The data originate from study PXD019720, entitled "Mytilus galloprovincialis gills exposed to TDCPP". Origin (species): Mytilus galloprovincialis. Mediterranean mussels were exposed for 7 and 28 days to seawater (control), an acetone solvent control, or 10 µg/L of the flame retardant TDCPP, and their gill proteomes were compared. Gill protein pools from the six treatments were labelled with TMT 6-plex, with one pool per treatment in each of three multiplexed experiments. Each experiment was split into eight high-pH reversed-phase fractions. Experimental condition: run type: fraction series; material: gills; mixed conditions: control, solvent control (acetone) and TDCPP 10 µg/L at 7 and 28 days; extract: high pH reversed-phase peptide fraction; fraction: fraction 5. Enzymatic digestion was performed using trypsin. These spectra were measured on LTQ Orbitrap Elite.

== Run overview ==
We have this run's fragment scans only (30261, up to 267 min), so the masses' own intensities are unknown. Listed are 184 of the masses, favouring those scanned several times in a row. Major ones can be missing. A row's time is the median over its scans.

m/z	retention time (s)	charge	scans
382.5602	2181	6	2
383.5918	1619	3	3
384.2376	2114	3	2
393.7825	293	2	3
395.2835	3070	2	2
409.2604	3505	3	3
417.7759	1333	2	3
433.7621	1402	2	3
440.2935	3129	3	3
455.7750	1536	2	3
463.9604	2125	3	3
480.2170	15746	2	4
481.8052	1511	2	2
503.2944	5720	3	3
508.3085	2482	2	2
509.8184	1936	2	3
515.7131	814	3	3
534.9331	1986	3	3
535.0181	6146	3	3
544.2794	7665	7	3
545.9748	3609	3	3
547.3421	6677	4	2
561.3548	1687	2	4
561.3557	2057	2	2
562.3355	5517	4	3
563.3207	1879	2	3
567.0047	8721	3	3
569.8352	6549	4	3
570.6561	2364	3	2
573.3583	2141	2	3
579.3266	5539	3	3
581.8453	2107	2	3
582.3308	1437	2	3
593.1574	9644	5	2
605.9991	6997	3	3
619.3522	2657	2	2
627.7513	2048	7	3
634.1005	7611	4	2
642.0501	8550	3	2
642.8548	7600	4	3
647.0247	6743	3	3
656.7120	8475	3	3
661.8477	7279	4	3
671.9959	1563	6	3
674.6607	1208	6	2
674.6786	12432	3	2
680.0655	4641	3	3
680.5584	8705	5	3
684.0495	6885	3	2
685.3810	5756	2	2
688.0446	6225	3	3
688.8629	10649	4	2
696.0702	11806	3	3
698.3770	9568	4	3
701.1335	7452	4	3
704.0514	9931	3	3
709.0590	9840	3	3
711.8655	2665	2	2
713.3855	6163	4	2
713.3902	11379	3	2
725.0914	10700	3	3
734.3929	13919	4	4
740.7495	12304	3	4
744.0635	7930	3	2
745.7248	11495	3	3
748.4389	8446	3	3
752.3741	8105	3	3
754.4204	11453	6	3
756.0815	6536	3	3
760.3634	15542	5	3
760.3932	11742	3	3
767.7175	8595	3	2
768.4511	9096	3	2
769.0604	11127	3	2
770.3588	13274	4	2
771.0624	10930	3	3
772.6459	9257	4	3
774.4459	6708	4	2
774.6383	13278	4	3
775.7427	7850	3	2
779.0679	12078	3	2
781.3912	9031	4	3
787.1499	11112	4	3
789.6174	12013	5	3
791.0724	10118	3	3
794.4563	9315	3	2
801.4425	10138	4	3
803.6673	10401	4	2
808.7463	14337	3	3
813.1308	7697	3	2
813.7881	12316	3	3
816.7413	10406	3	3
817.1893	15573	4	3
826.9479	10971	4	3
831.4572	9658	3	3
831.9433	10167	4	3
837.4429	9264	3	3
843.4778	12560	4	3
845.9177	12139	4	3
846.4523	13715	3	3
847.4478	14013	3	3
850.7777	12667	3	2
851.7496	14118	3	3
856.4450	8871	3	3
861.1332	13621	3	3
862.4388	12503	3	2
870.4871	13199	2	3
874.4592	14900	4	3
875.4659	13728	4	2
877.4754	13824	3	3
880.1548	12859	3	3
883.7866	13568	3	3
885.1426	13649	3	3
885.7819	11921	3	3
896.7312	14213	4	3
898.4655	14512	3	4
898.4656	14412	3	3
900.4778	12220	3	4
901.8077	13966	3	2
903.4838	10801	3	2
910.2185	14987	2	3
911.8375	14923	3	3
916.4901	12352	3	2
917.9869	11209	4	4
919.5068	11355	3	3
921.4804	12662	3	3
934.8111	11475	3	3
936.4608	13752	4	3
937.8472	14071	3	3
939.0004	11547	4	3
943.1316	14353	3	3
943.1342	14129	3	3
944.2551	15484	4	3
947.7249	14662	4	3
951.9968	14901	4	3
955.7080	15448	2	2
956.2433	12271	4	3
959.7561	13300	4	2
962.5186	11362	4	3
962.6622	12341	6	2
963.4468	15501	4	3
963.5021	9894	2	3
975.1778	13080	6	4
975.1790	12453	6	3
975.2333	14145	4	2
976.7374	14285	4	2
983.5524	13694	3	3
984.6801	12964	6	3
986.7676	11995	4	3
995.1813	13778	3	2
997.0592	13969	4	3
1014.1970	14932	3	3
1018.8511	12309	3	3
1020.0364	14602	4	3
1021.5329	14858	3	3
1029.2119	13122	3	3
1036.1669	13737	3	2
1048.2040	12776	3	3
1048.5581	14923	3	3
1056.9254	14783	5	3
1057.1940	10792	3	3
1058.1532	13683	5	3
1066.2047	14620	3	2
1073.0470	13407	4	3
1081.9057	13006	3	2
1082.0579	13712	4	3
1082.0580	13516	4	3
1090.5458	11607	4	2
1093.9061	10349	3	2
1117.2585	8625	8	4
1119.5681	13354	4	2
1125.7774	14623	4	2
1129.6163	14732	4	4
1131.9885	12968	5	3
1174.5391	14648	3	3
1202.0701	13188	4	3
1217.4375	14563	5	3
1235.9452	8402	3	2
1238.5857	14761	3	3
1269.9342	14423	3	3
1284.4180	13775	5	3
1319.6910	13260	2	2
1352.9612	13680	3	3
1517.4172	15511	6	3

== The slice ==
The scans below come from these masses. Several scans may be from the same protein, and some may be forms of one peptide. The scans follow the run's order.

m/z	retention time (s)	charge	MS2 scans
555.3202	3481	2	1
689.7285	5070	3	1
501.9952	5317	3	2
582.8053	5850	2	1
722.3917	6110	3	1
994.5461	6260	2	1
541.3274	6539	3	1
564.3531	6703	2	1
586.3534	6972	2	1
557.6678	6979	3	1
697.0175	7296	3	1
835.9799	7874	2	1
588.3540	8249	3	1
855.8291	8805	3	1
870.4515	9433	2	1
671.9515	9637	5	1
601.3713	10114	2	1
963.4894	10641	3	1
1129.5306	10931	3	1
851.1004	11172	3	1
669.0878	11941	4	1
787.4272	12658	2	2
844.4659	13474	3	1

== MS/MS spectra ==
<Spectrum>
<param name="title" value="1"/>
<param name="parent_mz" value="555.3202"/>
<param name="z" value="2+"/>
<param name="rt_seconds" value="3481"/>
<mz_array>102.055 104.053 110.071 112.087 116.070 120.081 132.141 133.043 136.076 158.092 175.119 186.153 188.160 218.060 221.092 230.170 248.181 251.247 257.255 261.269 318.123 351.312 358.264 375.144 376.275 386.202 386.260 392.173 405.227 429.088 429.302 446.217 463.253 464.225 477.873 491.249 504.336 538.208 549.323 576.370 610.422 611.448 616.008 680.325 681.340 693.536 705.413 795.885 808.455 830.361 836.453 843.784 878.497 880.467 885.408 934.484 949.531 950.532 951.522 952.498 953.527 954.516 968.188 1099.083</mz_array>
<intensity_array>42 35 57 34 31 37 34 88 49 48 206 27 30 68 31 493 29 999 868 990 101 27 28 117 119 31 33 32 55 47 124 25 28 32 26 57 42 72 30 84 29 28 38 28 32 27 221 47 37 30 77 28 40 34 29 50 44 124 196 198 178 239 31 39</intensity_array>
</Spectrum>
Peptide: K[TMT6plex]AFEMVR
Reliability: 50%
Other possibilities: nothing close
From: Dyp-type peroxidase C-terminal domain-containing protein (MGAL_10B038734, A0A8B6GYJ9), if the peptide is right
Labelled peaks:
immonium E: 102.055
immonium M: 104.053
immonium R-NH3: 112.087
immonium F: 120.081
y1-NH3: 158.092
y1: 175.119
whole tag: 230.170
y3: 405.227
b2: 429.302
b3: 576.370
y5: 681.340
b4: 705.413
a5: 808.455
b5: 836.453

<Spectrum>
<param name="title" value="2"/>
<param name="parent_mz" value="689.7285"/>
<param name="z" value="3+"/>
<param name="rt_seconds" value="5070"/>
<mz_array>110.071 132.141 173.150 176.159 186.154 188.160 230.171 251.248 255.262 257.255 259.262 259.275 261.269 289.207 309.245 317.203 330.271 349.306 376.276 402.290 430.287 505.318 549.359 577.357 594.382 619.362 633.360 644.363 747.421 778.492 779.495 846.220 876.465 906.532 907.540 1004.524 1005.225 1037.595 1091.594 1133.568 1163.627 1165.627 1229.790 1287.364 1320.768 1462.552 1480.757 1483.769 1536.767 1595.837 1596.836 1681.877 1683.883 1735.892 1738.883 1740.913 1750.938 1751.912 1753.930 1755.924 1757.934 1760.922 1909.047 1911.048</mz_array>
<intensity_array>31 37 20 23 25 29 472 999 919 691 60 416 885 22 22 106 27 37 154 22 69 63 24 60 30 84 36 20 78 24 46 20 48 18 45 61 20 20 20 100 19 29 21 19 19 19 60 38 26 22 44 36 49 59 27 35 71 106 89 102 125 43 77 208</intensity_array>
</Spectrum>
Peptide: [TMT6plex]-SIFK[TMT6plex]EQEQNEK[TMT6plex]
Reliability: 90%
Other possibilities: nothing close
From: Coiled-coil domain-containing protein 40 (MGAL_10B003440, A0A8B6EYH3)
Labelled peaks:
whole tag: 230.171
a1: 289.207
b1: 317.203
y1: 376.276
a2: 402.290
b2: 430.287
y2: 505.318
a3: 549.359
b3: 577.357
y3: 619.362
y4: 747.421
y5: 876.465
y6: 1004.524
y7: 1133.568
b7: 1320.768

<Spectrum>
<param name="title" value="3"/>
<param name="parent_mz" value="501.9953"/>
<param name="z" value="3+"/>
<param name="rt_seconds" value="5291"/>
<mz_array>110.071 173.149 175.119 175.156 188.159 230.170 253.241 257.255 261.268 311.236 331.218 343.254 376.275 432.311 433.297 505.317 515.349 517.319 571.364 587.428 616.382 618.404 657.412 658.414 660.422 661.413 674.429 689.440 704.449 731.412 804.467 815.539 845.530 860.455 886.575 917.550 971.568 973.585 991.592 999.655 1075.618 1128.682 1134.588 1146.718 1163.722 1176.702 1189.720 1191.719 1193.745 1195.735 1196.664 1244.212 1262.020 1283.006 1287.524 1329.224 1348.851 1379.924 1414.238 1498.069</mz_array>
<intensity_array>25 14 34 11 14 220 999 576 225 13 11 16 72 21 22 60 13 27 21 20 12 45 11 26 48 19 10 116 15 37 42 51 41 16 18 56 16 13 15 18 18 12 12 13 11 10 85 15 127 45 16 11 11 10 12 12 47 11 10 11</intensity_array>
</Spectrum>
Peptide: [TMT6plex]-K[TMT6plex]IDALEK[TMT6plex]
Reliability: 90%
Other possibilities: nothing close
From: C-type lectin domain-containing protein (MGAL_10B079896, A0A8B6EFJ2)
Labelled peaks:
whole tag: 230.170
y1: 376.275
y2: 505.317
b1: 587.428
y3: 618.404
y4: 689.440
y5: 804.467
b3: 815.539
b4: 886.575
y6: 917.550
b5: 999.655

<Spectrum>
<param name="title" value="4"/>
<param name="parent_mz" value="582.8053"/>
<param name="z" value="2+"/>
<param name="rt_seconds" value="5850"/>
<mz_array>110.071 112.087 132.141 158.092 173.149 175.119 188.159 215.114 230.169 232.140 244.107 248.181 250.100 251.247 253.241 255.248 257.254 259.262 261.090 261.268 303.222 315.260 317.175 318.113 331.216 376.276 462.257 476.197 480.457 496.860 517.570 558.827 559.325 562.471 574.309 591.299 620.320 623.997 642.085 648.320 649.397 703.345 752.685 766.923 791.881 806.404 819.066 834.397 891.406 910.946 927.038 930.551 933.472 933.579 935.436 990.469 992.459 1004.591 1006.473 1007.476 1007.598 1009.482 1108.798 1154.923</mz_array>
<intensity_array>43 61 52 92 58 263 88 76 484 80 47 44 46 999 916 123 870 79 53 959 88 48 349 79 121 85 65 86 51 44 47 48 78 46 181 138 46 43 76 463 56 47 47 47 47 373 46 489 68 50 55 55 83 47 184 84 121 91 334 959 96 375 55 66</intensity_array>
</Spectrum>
Peptide: [TMT6plex]-TMEGWVGR
Reliability: 99%
Other possibilities: nothing close
From: Dyp-type peroxidase C-terminal domain-containing protein (MGAL_10B038734, A0A8B6GYJ9)
Labelled peaks:
immonium R-NH3: 112.087
y1-NH3: 158.092
y1: 175.119
y2-NH3: 215.114
whole tag: 230.169
y2: 232.140
a1: 303.222
b1: 331.216
b2: 462.257
y5: 574.309
b3: 591.299
b4: 648.320
y6: 703.345
a5: 806.404
b5: 834.397
b6: 933.472

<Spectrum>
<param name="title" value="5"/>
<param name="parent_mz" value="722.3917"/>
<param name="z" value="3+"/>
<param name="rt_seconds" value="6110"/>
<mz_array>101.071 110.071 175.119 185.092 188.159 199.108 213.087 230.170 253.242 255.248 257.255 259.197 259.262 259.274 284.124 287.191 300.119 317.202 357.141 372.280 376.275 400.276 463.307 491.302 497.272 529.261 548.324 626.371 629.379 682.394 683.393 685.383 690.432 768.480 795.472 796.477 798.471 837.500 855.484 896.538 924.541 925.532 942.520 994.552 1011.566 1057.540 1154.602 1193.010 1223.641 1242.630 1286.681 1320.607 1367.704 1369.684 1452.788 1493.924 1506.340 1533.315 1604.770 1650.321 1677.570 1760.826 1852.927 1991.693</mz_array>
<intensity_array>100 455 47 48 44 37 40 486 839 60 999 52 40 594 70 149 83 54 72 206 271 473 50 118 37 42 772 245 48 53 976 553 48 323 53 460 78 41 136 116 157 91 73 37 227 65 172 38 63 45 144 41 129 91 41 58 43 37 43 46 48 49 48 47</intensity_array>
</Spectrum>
Peptide: [TMT6plex]-GLPEGIQSPDSGIHGDK[TMT6plex]
Reliability: 99%
Other possibilities: nothing close
From: Uncharacterized protein (MGAL_10B060904, A0A8B6ECQ5)
Labelled peaks:
immonium Q: 101.071
immonium H: 110.071
internal-SP: 185.092
internal-PD: 213.087
whole tag: 230.170
a1: 259.197
internal-PEG: 284.124
b1: 287.191
internal-SPD: 300.119
internal-PDSG: 357.141
a2: 372.280
y1: 376.275
b2: 400.276
y2: 491.302
y3: 548.324
b4: 626.371
b5: 683.393
y4: 685.383
a6: 768.480
b6: 796.477
y5: 798.471
y6: 855.484
a7: 896.538
b7: 924.541
y7: 942.520
b8: 1011.566
y8: 1057.540
y9: 1154.602
b10: 1223.641
b12: 1367.704
y11: 1369.684

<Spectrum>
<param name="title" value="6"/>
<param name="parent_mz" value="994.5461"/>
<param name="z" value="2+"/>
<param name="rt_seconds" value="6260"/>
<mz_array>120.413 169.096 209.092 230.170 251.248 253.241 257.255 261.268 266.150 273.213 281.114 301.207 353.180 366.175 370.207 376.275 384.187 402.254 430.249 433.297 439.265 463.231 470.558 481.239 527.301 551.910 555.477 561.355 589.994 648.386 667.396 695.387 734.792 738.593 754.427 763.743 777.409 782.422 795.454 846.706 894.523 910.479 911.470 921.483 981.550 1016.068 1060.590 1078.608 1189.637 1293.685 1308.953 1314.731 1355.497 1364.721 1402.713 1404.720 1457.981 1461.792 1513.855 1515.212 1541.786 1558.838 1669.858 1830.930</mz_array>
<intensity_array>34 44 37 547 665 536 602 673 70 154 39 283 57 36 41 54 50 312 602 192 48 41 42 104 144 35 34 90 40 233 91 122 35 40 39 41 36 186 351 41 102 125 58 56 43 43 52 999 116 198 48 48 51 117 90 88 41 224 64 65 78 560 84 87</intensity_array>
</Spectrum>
Peptide: [TMT6plex]-AEPPASQPSVFSQGK[TMT6plex]
Reliability: 99%
Other possibilities: nothing close
From: Dyp-type peroxidase C-terminal domain-containing protein (MGAL_10B038734, A0A8B6GYJ9)
Labelled peaks:
internal-PA: 169.096
whole tag: 230.170
internal-PPA: 266.150
a1: 273.213
b1: 301.207
internal-PPAS: 353.180
y1: 376.275
internal-PASQ: 384.187
a2: 402.254
b2: 430.249
y2: 433.297
internal-PPASQ: 481.239
b3: 527.301
y3: 561.355
y4: 648.386
a5: 667.396
b5: 695.387
a6: 754.427
b6: 782.422
y5: 795.454
y6: 894.523
b7: 910.479
y7: 981.550
y8-H2O: 1060.590
y8: 1078.608
y9-NH3: 1189.637
y12: 1461.792
y13: 1558.838
y14-H2O: 1669.858

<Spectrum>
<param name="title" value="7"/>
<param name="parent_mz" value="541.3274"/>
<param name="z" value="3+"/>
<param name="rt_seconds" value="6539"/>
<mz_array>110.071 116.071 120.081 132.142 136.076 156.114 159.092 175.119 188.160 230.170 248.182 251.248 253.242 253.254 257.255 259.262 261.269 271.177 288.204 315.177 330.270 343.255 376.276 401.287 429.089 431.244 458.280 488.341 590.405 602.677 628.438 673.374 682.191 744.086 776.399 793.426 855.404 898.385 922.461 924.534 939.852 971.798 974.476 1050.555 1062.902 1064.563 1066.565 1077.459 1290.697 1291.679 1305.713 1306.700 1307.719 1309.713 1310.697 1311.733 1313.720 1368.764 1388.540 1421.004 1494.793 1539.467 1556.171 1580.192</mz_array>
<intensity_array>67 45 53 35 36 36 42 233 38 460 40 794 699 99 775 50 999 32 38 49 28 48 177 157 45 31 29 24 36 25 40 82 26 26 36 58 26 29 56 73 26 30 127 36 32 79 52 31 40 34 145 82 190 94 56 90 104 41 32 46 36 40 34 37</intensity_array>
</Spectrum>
Peptide: [TMT6plex]-LK[TMT6plex]ENYDLLR
Reliability: 90%
Other possibilities: nothing close
From: Phosphoinositide-3-kinase, regulatory subunit (MGAL_10B072338, A0A8B6DN75)
Labelled peaks:
immonium Y: 136.076
y1: 175.119
whole tag: 230.170
y2-NH3: 271.177
y2: 288.204
b1: 343.255
y3: 401.287
y6-NH3: 776.399
y6: 793.426
y7: 922.461

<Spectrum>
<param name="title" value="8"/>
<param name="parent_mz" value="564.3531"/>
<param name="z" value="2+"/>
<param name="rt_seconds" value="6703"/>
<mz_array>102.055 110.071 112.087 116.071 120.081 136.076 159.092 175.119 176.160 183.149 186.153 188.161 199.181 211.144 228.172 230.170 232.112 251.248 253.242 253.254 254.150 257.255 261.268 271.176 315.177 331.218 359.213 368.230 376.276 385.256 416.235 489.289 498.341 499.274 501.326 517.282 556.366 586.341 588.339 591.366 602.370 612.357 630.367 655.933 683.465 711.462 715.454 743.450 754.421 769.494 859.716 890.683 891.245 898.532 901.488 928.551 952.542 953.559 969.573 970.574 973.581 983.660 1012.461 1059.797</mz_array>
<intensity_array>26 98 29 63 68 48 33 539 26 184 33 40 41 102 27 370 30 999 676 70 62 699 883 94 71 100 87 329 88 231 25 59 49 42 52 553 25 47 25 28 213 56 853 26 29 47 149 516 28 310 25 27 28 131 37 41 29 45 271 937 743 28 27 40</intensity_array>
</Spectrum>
Peptide: [TMT6plex]-EGTLIPLR
Reliability: 99%
Other possibilities: nothing close
From: Thioredoxin-like protein 1 (MGAL_10B070038, A0A8B6BNP8)
Labelled peaks:
immonium E: 102.055
immonium R-NH3: 112.087
y1: 175.119
whole tag: 230.170
y2-NH3: 271.176
a1: 331.218
b1: 359.213
y3-NH3: 368.230
y3: 385.256
b2: 416.235
a3: 489.289
y4: 498.341
b3-H2O: 499.274
b3: 517.282
a4: 602.370
b4-H2O: 612.357
b4: 630.367
a5: 715.454
b5: 743.450
y7: 769.494

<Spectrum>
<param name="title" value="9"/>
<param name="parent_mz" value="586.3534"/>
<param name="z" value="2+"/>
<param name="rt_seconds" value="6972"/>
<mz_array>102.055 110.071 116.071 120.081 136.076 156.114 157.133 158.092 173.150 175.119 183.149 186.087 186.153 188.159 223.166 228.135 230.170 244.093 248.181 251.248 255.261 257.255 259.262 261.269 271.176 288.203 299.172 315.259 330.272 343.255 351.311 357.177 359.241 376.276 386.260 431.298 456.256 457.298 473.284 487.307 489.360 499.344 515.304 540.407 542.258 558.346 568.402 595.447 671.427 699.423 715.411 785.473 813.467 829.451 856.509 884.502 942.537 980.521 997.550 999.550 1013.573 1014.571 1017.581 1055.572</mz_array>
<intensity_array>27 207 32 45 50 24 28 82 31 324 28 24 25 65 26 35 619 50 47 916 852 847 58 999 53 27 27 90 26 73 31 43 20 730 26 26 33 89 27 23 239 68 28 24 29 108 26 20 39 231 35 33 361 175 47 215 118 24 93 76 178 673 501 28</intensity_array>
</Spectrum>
Peptide: [TMT6plex]-LNELNALR
Reliability: 99%
Other possibilities: nothing close
From: Coiled-coil domain-containing protein 40 (MGAL_10B003440, A0A8B6EYH3)
Labelled peaks:
immonium E: 102.055
y1-NH3: 158.092
y1: 175.119
whole tag: 230.170
y2-NH3: 271.176
y2: 288.203
a1: 315.259
b1: 343.255
y3: 359.241
y4-NH3: 456.256
b2: 457.298
y4: 473.284
a3: 558.346
a4: 671.427
b4: 699.423
y6: 715.411
a5: 785.473
b5: 813.467
y7: 829.451
a6: 856.509
b6: 884.502

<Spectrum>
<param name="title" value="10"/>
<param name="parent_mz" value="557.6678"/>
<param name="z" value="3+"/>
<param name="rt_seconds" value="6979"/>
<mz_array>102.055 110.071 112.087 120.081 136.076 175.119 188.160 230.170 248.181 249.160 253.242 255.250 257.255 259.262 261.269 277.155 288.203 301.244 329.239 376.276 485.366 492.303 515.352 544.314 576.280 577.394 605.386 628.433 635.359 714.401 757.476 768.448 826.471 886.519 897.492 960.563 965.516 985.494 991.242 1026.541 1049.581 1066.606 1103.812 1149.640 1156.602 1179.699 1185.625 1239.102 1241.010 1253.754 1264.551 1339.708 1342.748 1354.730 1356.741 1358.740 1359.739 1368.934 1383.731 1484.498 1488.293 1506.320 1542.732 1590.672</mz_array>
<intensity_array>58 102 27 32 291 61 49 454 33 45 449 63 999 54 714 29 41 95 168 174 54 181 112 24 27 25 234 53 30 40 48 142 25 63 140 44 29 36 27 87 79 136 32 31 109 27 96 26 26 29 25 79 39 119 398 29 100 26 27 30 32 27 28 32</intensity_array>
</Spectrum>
Peptide: [TMT6plex]-VYIYEEIRK[TMT6plex]
Reliability: 99%
Other possibilities: nothing close
From: C1q domain-containing protein (AM593_00724, A0A3L5TSP5)
Labelled peaks:
immonium E: 102.055
immonium R-NH3: 112.087
immonium Y: 136.076
whole tag: 230.170
a1: 301.244
b1: 329.239
y1: 376.276
b2: 492.303
y2-NH3: 515.352
a3: 577.394
b3: 605.386
y3-NH3: 628.433
y4-NH3: 757.476
b4: 768.448
y5-NH3: 886.519
b5: 897.492
b6: 1026.541
y6-NH3: 1049.581
y6: 1066.606
y7: 1179.699
y8: 1342.748

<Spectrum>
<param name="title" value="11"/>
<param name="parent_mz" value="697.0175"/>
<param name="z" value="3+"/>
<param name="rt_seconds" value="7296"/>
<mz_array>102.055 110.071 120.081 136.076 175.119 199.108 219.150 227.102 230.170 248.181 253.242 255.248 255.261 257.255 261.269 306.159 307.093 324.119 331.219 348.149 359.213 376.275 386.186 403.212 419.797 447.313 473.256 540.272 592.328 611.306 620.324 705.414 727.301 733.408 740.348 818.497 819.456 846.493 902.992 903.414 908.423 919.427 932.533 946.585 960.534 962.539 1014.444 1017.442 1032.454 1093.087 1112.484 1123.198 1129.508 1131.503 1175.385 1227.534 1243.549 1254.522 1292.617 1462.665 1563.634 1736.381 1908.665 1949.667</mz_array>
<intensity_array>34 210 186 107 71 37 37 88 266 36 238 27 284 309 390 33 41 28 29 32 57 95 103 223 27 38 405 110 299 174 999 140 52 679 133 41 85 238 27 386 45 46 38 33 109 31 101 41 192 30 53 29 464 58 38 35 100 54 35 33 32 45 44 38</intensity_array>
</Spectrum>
Peptide: [TMT6plex]-ENFIINPEYEAHPMR
Reliability: 99%
Other possibilities: nothing close
From: Radial spoke head protein 4A (MGAL_10B056313, A0A8B6FT60)
Labelled peaks:
immonium E: 102.055
immonium H: 110.071
immonium F: 120.081
immonium Y: 136.076
y1: 175.119
internal-PE-CO: 199.108
internal-PE: 227.102
whole tag: 230.170
y2: 306.159
a1: 331.219
b1: 359.213
y3-NH3: 386.186
y3: 403.212
b2: 473.256
y4: 540.272
a3: 592.328
y5: 611.306
b3: 620.324
a4: 705.414
internal-PEYEAH: 727.301
b4: 733.408
y6: 740.348
a5: 818.497
b5: 846.493
y7: 903.414
b6: 960.534
y8-H2O: 1014.444
y8: 1032.454
y9-NH3: 1112.484
y9: 1129.508
y10: 1243.549

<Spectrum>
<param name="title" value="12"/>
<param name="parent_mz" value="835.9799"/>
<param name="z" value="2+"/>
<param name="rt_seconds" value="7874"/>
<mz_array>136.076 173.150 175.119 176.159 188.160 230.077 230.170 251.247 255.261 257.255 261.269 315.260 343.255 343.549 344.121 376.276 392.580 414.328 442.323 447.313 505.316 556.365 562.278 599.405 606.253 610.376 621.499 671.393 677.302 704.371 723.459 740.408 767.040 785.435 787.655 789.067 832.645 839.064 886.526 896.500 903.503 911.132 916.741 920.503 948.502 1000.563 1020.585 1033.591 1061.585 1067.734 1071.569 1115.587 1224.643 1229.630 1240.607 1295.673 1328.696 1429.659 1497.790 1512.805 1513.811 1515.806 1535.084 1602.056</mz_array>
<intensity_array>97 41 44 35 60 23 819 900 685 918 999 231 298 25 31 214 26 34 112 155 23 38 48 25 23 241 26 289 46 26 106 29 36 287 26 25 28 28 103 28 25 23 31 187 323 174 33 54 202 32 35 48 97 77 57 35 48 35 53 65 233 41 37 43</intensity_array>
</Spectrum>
Peptide: [TMT6plex]-IVNDNYLYAK[TMT6plex]
Reliability: 99%
Other possibilities: nothing close
From: Nucleolar protein 56 (AM593_02179, A0A3L5TU74)
Labelled peaks:
immonium Y: 136.076
whole tag: 230.170
a1: 315.260
b1: 343.255
internal-NDN: 344.121
y1: 376.276
a2: 414.328
b2: 442.323
y2: 447.313
b3: 556.365
y3: 610.376
b4: 671.393
y4: 723.459
b5: 785.435
y5: 886.526
a6: 920.503
b6: 948.502
y6: 1000.563
a7: 1033.591
b7: 1061.585
y7: 1115.587
b8: 1224.643
y8: 1229.630
b9: 1295.673
y9: 1328.696

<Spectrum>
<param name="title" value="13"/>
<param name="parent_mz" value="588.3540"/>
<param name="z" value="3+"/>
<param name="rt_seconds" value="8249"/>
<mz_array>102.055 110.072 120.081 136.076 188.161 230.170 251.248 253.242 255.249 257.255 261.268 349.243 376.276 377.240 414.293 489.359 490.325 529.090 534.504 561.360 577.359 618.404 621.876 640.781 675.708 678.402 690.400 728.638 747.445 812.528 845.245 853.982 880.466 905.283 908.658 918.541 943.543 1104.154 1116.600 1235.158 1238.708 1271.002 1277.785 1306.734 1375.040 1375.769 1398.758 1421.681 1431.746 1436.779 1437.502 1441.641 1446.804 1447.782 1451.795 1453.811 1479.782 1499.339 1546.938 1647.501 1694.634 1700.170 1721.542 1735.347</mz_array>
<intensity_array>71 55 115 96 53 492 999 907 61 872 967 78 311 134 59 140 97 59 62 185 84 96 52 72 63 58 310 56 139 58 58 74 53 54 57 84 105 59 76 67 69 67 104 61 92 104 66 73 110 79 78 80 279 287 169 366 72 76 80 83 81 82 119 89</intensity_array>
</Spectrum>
Peptide: [TMT6plex]-FLAELGREEIK[TMT6plex]
Reliability: 99%
Other possibilities: nothing close
From: Double-stranded RNA-binding protein Staufen (MGAL_10B023572, A0A8B6F9X6)
Labelled peaks:
immonium E: 102.055
immonium F: 120.081
whole tag: 230.170
a1: 349.243
y1: 376.276
b1: 377.240
y2: 489.359
b2: 490.325
b3: 561.360
y3: 618.404
b4: 690.400
y4: 747.445
y6-NH3: 943.543

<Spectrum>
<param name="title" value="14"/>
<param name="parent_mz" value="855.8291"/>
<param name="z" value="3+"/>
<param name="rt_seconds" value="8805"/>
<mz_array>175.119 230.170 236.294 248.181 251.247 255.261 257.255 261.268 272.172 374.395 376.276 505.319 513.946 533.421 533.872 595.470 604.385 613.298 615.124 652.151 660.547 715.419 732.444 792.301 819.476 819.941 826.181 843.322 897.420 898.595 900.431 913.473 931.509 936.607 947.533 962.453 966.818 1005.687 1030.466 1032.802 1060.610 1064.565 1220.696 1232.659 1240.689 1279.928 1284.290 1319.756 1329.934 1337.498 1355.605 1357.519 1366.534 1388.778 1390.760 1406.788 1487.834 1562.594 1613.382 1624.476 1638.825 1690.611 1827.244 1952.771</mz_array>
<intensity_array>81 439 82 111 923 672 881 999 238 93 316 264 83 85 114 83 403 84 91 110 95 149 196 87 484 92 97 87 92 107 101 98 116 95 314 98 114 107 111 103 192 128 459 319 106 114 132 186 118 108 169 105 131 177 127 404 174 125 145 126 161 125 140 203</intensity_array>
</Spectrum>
Peptide: [TMT6plex]-VK[TMT6plex]EFEEVSVLQSQVEK[TMT6plex]
Reliability: 99%
Other possibilities: nothing close
From: Nucleolar protein 56 (AM593_02179, A0A3L5TU74)
Labelled peaks:
whole tag: 230.170
y1: 376.276
y2: 505.319
y3: 604.385
y4-NH3: 715.419
y4: 732.444
y5: 819.476
y6: 947.533
y7: 1060.610
b6: 1220.696
b7: 1319.756
b8-H2O: 1388.778
b8: 1406.788
b9-H2O: 1487.834

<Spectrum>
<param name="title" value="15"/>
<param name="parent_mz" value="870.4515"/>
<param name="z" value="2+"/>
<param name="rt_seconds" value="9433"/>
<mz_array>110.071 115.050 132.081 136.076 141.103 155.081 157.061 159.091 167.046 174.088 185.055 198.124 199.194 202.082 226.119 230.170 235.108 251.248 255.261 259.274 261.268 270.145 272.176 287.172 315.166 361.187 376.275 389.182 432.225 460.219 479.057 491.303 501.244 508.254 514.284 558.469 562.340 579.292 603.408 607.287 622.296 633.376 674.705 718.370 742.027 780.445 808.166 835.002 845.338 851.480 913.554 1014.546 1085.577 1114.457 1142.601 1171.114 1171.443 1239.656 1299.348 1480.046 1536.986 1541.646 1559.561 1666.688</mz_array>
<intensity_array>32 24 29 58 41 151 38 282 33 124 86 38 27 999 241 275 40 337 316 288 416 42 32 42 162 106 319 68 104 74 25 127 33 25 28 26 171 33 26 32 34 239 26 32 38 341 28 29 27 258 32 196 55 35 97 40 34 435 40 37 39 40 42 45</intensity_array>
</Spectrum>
Peptide: SNLWPGAYAFAADK[TMT6plex]
Reliability: 99%
Other possibilities: nothing close
From: Radial spoke head protein 4A (MGAL_10B056313, A0A8B6FT60)
Labelled peaks:
immonium Y: 136.076
internal-PG: 155.081
immonium W: 159.091
a2: 174.088
b2-NH3: 185.055
b2: 202.082
internal-PGA: 226.119
whole tag: 230.170
internal-AY: 235.108
a3: 287.172
b3: 315.166
internal-AFAA: 361.187
y1: 376.275
internal-PGAY: 389.182
internal-PGAYA: 460.219
y2: 491.303
b4: 501.244
y3: 562.340
internal-PGAYAF: 607.287
y4: 633.376
y5: 780.445
y6: 851.480
y7: 1014.546
y8: 1085.577
y9: 1142.601
y10: 1239.656

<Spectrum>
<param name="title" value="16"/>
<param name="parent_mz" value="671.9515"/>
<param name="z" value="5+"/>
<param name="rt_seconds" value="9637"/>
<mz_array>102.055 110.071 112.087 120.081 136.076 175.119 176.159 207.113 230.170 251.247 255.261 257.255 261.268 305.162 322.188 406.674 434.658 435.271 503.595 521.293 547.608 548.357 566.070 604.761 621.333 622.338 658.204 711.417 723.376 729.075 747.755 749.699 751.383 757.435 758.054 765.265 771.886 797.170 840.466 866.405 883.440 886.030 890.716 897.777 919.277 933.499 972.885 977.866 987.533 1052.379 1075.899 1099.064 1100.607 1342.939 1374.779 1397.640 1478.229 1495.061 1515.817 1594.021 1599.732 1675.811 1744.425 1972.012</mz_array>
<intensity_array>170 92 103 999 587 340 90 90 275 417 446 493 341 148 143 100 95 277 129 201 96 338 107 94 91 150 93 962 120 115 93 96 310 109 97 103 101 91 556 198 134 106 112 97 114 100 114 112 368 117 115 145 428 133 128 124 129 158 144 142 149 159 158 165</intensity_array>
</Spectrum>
Peptide: [TMT6plex]-SFGTEDRPTDRPVAPRDEIFEYIIFR
Reliability: 90%
Other possibilities: nothing close
From: Protein LSM14 (MGAL_10B056198, A0A8B6BXL3)
Labelled peaks:
immonium E: 102.055
immonium R-NH3: 112.087
immonium F: 120.081
immonium Y: 136.076
y1: 175.119
whole tag: 230.170
y2-NH3: 305.162
y2: 322.188
y3: 435.271
b3: 521.293
y4: 548.357
b4: 622.338
y5: 711.417
b5: 751.383
y6: 840.466
b6: 866.405
y7: 987.533
y8: 1100.607

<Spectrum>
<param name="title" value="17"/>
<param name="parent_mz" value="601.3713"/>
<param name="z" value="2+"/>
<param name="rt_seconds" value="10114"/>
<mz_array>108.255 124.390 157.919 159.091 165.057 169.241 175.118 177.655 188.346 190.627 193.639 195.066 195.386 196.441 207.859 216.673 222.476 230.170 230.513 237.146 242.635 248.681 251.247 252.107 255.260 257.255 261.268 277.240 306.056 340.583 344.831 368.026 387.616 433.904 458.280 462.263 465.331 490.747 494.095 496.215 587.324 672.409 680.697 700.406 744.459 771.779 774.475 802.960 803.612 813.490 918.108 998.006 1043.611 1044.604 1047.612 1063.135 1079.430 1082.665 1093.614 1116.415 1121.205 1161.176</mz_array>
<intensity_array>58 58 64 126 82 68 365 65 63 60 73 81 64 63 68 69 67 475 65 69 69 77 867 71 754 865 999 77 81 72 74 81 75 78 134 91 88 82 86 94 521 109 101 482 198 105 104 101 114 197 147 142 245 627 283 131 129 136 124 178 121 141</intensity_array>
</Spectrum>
Peptide: [TMT6plex]-LDEILTLR
Reliability: 90%
Other possibilities: nothing close
From: Dynein heavy chain 2, cytosolic (MGAL_10B083527, A0A8B6GVD5)
Labelled peaks:
y1: 175.118
whole tag: 230.170
b2: 458.280
b3: 587.324
a4: 672.409
b4: 700.406
y6: 744.459
b5: 813.490

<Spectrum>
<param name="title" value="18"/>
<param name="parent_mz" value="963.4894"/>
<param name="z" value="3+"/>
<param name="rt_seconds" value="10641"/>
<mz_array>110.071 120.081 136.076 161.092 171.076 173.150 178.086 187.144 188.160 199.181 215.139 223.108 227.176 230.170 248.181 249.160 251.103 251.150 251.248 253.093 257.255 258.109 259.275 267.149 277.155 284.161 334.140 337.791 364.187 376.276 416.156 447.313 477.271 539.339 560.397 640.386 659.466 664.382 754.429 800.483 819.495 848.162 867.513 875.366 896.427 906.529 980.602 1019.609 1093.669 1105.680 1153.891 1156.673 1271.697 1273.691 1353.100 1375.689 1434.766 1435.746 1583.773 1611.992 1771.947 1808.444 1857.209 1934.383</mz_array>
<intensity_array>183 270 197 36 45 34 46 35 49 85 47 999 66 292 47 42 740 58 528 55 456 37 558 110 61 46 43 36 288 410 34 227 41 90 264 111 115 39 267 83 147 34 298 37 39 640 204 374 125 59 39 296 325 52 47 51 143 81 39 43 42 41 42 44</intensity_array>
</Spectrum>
Peptide: SYLLTSSTDTGTNLYDHLSC[Carbamidomethyl]VLAK[TMT6plex]
Reliability: 99%
Other possibilities: nothing close
From: Radial spoke head protein 4A (MGAL_10B056313, A0A8B6FT60)
Labelled peaks:
immonium H: 110.071
immonium Y: 136.076
internal-LT-CO: 187.144
internal-LL-CO: 199.181
internal-LT: 215.139
a2: 223.108
internal-LL: 227.176
whole tag: 230.170
internal-YL-CO: 249.160
b2: 251.103
internal-HL: 251.150
internal-DH: 253.093
internal-YL: 277.155
b3: 364.187
y1: 376.276
internal-YDH: 416.156
y2: 447.313
b4: 477.271
y3: 560.397
y4: 659.466
y5: 819.495
y6: 906.529
y7: 1019.609
y8: 1156.673
y9: 1271.697
y10: 1434.766

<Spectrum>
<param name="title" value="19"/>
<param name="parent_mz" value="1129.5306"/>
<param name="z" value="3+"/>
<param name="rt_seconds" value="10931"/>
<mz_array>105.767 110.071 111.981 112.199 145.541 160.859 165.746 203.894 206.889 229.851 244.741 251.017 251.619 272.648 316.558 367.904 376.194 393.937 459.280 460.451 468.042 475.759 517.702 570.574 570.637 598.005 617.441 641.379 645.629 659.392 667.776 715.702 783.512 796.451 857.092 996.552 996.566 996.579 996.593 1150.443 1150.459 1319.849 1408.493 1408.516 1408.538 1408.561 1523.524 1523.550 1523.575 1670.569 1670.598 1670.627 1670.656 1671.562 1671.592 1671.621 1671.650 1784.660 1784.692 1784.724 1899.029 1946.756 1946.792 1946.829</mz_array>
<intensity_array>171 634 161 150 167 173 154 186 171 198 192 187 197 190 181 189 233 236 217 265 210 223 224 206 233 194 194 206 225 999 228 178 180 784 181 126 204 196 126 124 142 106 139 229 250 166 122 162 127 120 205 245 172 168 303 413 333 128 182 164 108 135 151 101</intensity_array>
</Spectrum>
Peptide: [TMT6plex]-ISAGTHISPLSFYIFDEEEEEEEEGGSR
Reliability: 90%
Other possibilities: nothing close
From: Radial spoke head protein 4A (MGAL_10B056313, A0A8B6FT60)
Labelled peaks:
immonium H: 110.071
y4: 376.194
b5-H2O: 641.379
b5: 659.392
b6: 796.451
b8: 996.566
y10: 1150.443
y12: 1408.538
y13: 1523.550
y14: 1670.627
y16: 1946.792

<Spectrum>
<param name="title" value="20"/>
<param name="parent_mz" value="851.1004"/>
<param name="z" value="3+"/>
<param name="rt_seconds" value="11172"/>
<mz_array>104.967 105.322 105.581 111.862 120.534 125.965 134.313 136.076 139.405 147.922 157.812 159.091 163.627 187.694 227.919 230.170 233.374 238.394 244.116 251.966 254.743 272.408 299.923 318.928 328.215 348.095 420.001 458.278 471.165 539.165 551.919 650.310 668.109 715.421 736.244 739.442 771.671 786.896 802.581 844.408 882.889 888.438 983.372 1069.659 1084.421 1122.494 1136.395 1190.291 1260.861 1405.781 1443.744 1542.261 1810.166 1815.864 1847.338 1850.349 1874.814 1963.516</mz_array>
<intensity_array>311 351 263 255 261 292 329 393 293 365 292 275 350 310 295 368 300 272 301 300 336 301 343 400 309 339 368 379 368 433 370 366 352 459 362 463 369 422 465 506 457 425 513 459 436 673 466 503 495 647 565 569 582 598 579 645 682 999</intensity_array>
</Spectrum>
Peptide: [TMT6plex]-LDAPIVSYPPFPGNEC[Carbamidomethyl]NYLR
Reliability: 60%
Other possibilities: nothing close
From: Radial spoke head protein 4A (MGAL_10B056313, A0A8B6FT60), if the peptide is right
Labelled peaks:
immonium Y: 136.076
whole tag: 230.170
b2: 458.278
b5: 739.442
y9: 1122.494

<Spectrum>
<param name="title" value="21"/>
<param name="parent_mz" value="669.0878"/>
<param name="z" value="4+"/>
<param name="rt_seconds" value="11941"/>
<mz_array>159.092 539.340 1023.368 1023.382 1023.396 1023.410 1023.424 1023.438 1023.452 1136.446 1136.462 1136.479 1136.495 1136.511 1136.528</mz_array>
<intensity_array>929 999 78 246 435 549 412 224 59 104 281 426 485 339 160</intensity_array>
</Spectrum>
Peptide: [TMT6plex]-MSDESDEIWAGVGFGPNIYK[TMT6plex]
Reliability: 60%
Other possibilities: nothing close
From: Dyp-type peroxidase C-terminal domain-containing protein (MGAL_10B038734, A0A8B6GYJ9), if the peptide is right
Labelled peaks:
immonium W: 159.092
y2: 539.340
b7: 1023.410
b8: 1136.495

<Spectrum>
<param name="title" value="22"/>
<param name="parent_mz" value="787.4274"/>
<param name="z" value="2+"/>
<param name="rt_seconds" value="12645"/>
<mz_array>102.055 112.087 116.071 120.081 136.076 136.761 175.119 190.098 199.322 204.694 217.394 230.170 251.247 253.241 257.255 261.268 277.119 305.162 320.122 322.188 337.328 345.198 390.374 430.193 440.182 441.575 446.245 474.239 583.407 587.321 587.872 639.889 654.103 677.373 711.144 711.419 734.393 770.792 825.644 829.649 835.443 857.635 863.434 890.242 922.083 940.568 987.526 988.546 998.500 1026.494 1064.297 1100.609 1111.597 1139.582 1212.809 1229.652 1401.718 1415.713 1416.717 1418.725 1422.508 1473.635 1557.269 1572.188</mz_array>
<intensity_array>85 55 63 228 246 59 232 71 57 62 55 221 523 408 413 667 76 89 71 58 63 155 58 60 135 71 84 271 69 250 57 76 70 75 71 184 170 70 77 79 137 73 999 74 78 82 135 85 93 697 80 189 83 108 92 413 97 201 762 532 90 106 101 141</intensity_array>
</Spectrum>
Compared with scan 16, this peptide measures about 1781.88 Da lighter. Shared peaks include that scan's y1, y2, y5, y7 and y8.
Peptide: [TMT6plex]-DEIFEYIIFR
Reliability: 99%
Other possibilities: nothing close
From: Protein LSM14 (MGAL_10B056198, A0A8B6BXL3)
Labelled peaks:
immonium E: 102.055
immonium R-NH3: 112.087
immonium F: 120.081
immonium Y: 136.076
y1: 175.119
whole tag: 230.170
y2-NH3: 305.162
y2: 322.188
b1: 345.198
internal-FEY: 440.182
a2: 446.245
b2: 474.239
b3: 587.321
y5: 711.419
b4: 734.393
a5: 835.443
b5: 863.434
y7: 987.526
a6: 998.500
b6: 1026.494
y8: 1100.609
b7: 1139.582
y9: 1229.652

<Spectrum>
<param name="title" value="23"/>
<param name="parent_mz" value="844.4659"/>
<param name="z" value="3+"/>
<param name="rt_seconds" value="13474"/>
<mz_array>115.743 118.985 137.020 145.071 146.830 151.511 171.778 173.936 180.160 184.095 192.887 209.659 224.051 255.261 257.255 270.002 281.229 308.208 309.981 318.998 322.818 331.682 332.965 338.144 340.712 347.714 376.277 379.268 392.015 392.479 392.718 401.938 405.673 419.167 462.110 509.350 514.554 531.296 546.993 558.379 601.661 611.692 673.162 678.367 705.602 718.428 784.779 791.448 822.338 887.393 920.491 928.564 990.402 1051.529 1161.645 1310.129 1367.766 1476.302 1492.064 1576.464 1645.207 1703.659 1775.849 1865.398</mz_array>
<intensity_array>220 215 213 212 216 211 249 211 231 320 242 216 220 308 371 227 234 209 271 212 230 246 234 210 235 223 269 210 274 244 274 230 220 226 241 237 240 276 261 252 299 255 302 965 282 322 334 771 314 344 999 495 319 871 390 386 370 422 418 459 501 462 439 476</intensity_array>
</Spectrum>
Peptide: [TMT6plex]-ETAFLEMIPDLNPINEVK[TMT6plex]
Reliability: 99%
Other possibilities: nothing close
From: Sulfotransferase domain-containing protein (MGAL_10B087387, A0A8B6FJM3)
Labelled peaks:
y1: 376.277
b3: 531.296
b4: 678.367
y4: 718.428
b5: 791.448
b6: 920.491
y6: 928.564
b7: 1051.529
y10: 1367.766

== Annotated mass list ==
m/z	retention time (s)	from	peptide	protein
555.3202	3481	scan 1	K[TMT6plex]AFEMVR (uncertain)	Dyp-type peroxidase C-terminal domain-containing protein (A0A8B6GYJ9), if the peptide is right
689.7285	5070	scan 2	[TMT6plex]-SIFK[TMT6plex]EQEQNEK[TMT6plex]	Coiled-coil domain-containing protein 40 (A0A8B6EYH3)
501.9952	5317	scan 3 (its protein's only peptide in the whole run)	[TMT6plex]-K[TMT6plex]IDALEK[TMT6plex]	C-type lectin domain-containing protein (A0A8B6EFJ2) (rests on one peptide)
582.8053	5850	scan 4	[TMT6plex]-TMEGWVGR	Dyp-type peroxidase C-terminal domain-containing protein (A0A8B6GYJ9)
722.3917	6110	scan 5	[TMT6plex]-GLPEGIQSPDSGIHGDK[TMT6plex]	Uncharacterized protein (A0A8B6ECQ5)
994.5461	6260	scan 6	[TMT6plex]-AEPPASQPSVFSQGK[TMT6plex]	Dyp-type peroxidase C-terminal domain-containing protein (A0A8B6GYJ9)
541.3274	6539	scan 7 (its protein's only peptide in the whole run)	[TMT6plex]-LK[TMT6plex]ENYDLLR	Phosphoinositide-3-kinase, regulatory subunit (A0A8B6DN75) (rests on one peptide)
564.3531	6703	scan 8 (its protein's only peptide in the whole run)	[TMT6plex]-EGTLIPLR	Thioredoxin-like protein 1 (A0A8B6BNP8) (rests on one peptide)
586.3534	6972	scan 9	[TMT6plex]-LNELNALR	Coiled-coil domain-containing protein 40 (A0A8B6EYH3)
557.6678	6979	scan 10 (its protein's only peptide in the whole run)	[TMT6plex]-VYIYEEIRK[TMT6plex]	C1q domain-containing protein (A0A3L5TSP5) (rests on one peptide)
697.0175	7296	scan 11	[TMT6plex]-ENFIINPEYEAHPMR	Radial spoke head protein 4A (A0A8B6FT60)
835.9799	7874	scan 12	[TMT6plex]-IVNDNYLYAK[TMT6plex]	Nucleolar protein 56 (A0A3L5TU74)
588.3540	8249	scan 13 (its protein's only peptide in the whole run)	[TMT6plex]-FLAELGREEIK[TMT6plex]	Double-stranded RNA-binding protein Staufen (A0A8B6F9X6) (rests on one peptide)
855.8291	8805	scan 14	[TMT6plex]-VK[TMT6plex]EFEEVSVLQSQVEK[TMT6plex]	Nucleolar protein 56 (A0A3L5TU74)
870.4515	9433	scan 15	SNLWPGAYAFAADK[TMT6plex]	Radial spoke head protein 4A (A0A8B6FT60)
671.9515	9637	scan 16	[TMT6plex]-SFGTEDRPTDRPVAPRDEIFEYIIFR	Protein LSM14 (A0A8B6BXL3)
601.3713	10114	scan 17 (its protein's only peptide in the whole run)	[TMT6plex]-LDEILTLR	Dynein heavy chain 2, cytosolic (A0A8B6GVD5) (rests on one peptide)
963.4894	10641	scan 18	SYLLTSSTDTGTNLYDHLSC[Carbamidomethyl]VLAK[TMT6plex]	Radial spoke head protein 4A (A0A8B6FT60)
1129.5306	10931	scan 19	[TMT6plex]-ISAGTHISPLSFYIFDEEEEEEEEGGSR	Radial spoke head protein 4A (A0A8B6FT60)
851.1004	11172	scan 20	[TMT6plex]-LDAPIVSYPPFPGNEC[Carbamidomethyl]NYLR (uncertain)	Radial spoke head protein 4A (A0A8B6FT60), if the peptide is right
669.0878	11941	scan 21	[TMT6plex]-MSDESDEIWAGVGFGPNIYK[TMT6plex] (uncertain)	Dyp-type peroxidase C-terminal domain-containing protein (A0A8B6GYJ9), if the peptide is right
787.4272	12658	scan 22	[TMT6plex]-DEIFEYIIFR	Protein LSM14 (A0A8B6BXL3)
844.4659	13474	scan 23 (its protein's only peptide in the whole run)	[TMT6plex]-ETAFLEMIPDLNPINEVK[TMT6plex]	Sulfotransferase domain-containing protein (A0A8B6FJM3) (rests on one peptide)

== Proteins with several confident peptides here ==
- Scans 2 and 9: 2 peptides of Coiled-coil domain-containing protein 40 (MGAL_10B003440, A0A8B6EYH3). These scans cover residues 70-80 and 138-145 of its 671 residues.
- Scans 4 and 6: 2 peptides of Dyp-type peroxidase C-terminal domain-containing protein (MGAL_10B038734, A0A8B6GYJ9). These scans cover residues 77-91 and 271-278 of its 385 residues. Scans 1 and 21 may belong here too.
- Scans 11, 15, 18 and 19: 4 peptides of Radial spoke head protein 4A (MGAL_10B056313, A0A8B6FT60). These scans cover residues 24-47, 305-347 and 441-454 of its 528 residues. Scan 20 may belong here too.
- Scans 12 and 14: 2 peptides of Nucleolar protein 56 (AM593_02179, A0A3L5TU74). These scans cover residues 24-39 and 143-152 of its 458 residues.
- Scans 16 and 22: 2 peptides of Protein LSM14 (MGAL_10B056198, A0A8B6BXL3). These scans cover residues 43-68 of its 451 residues.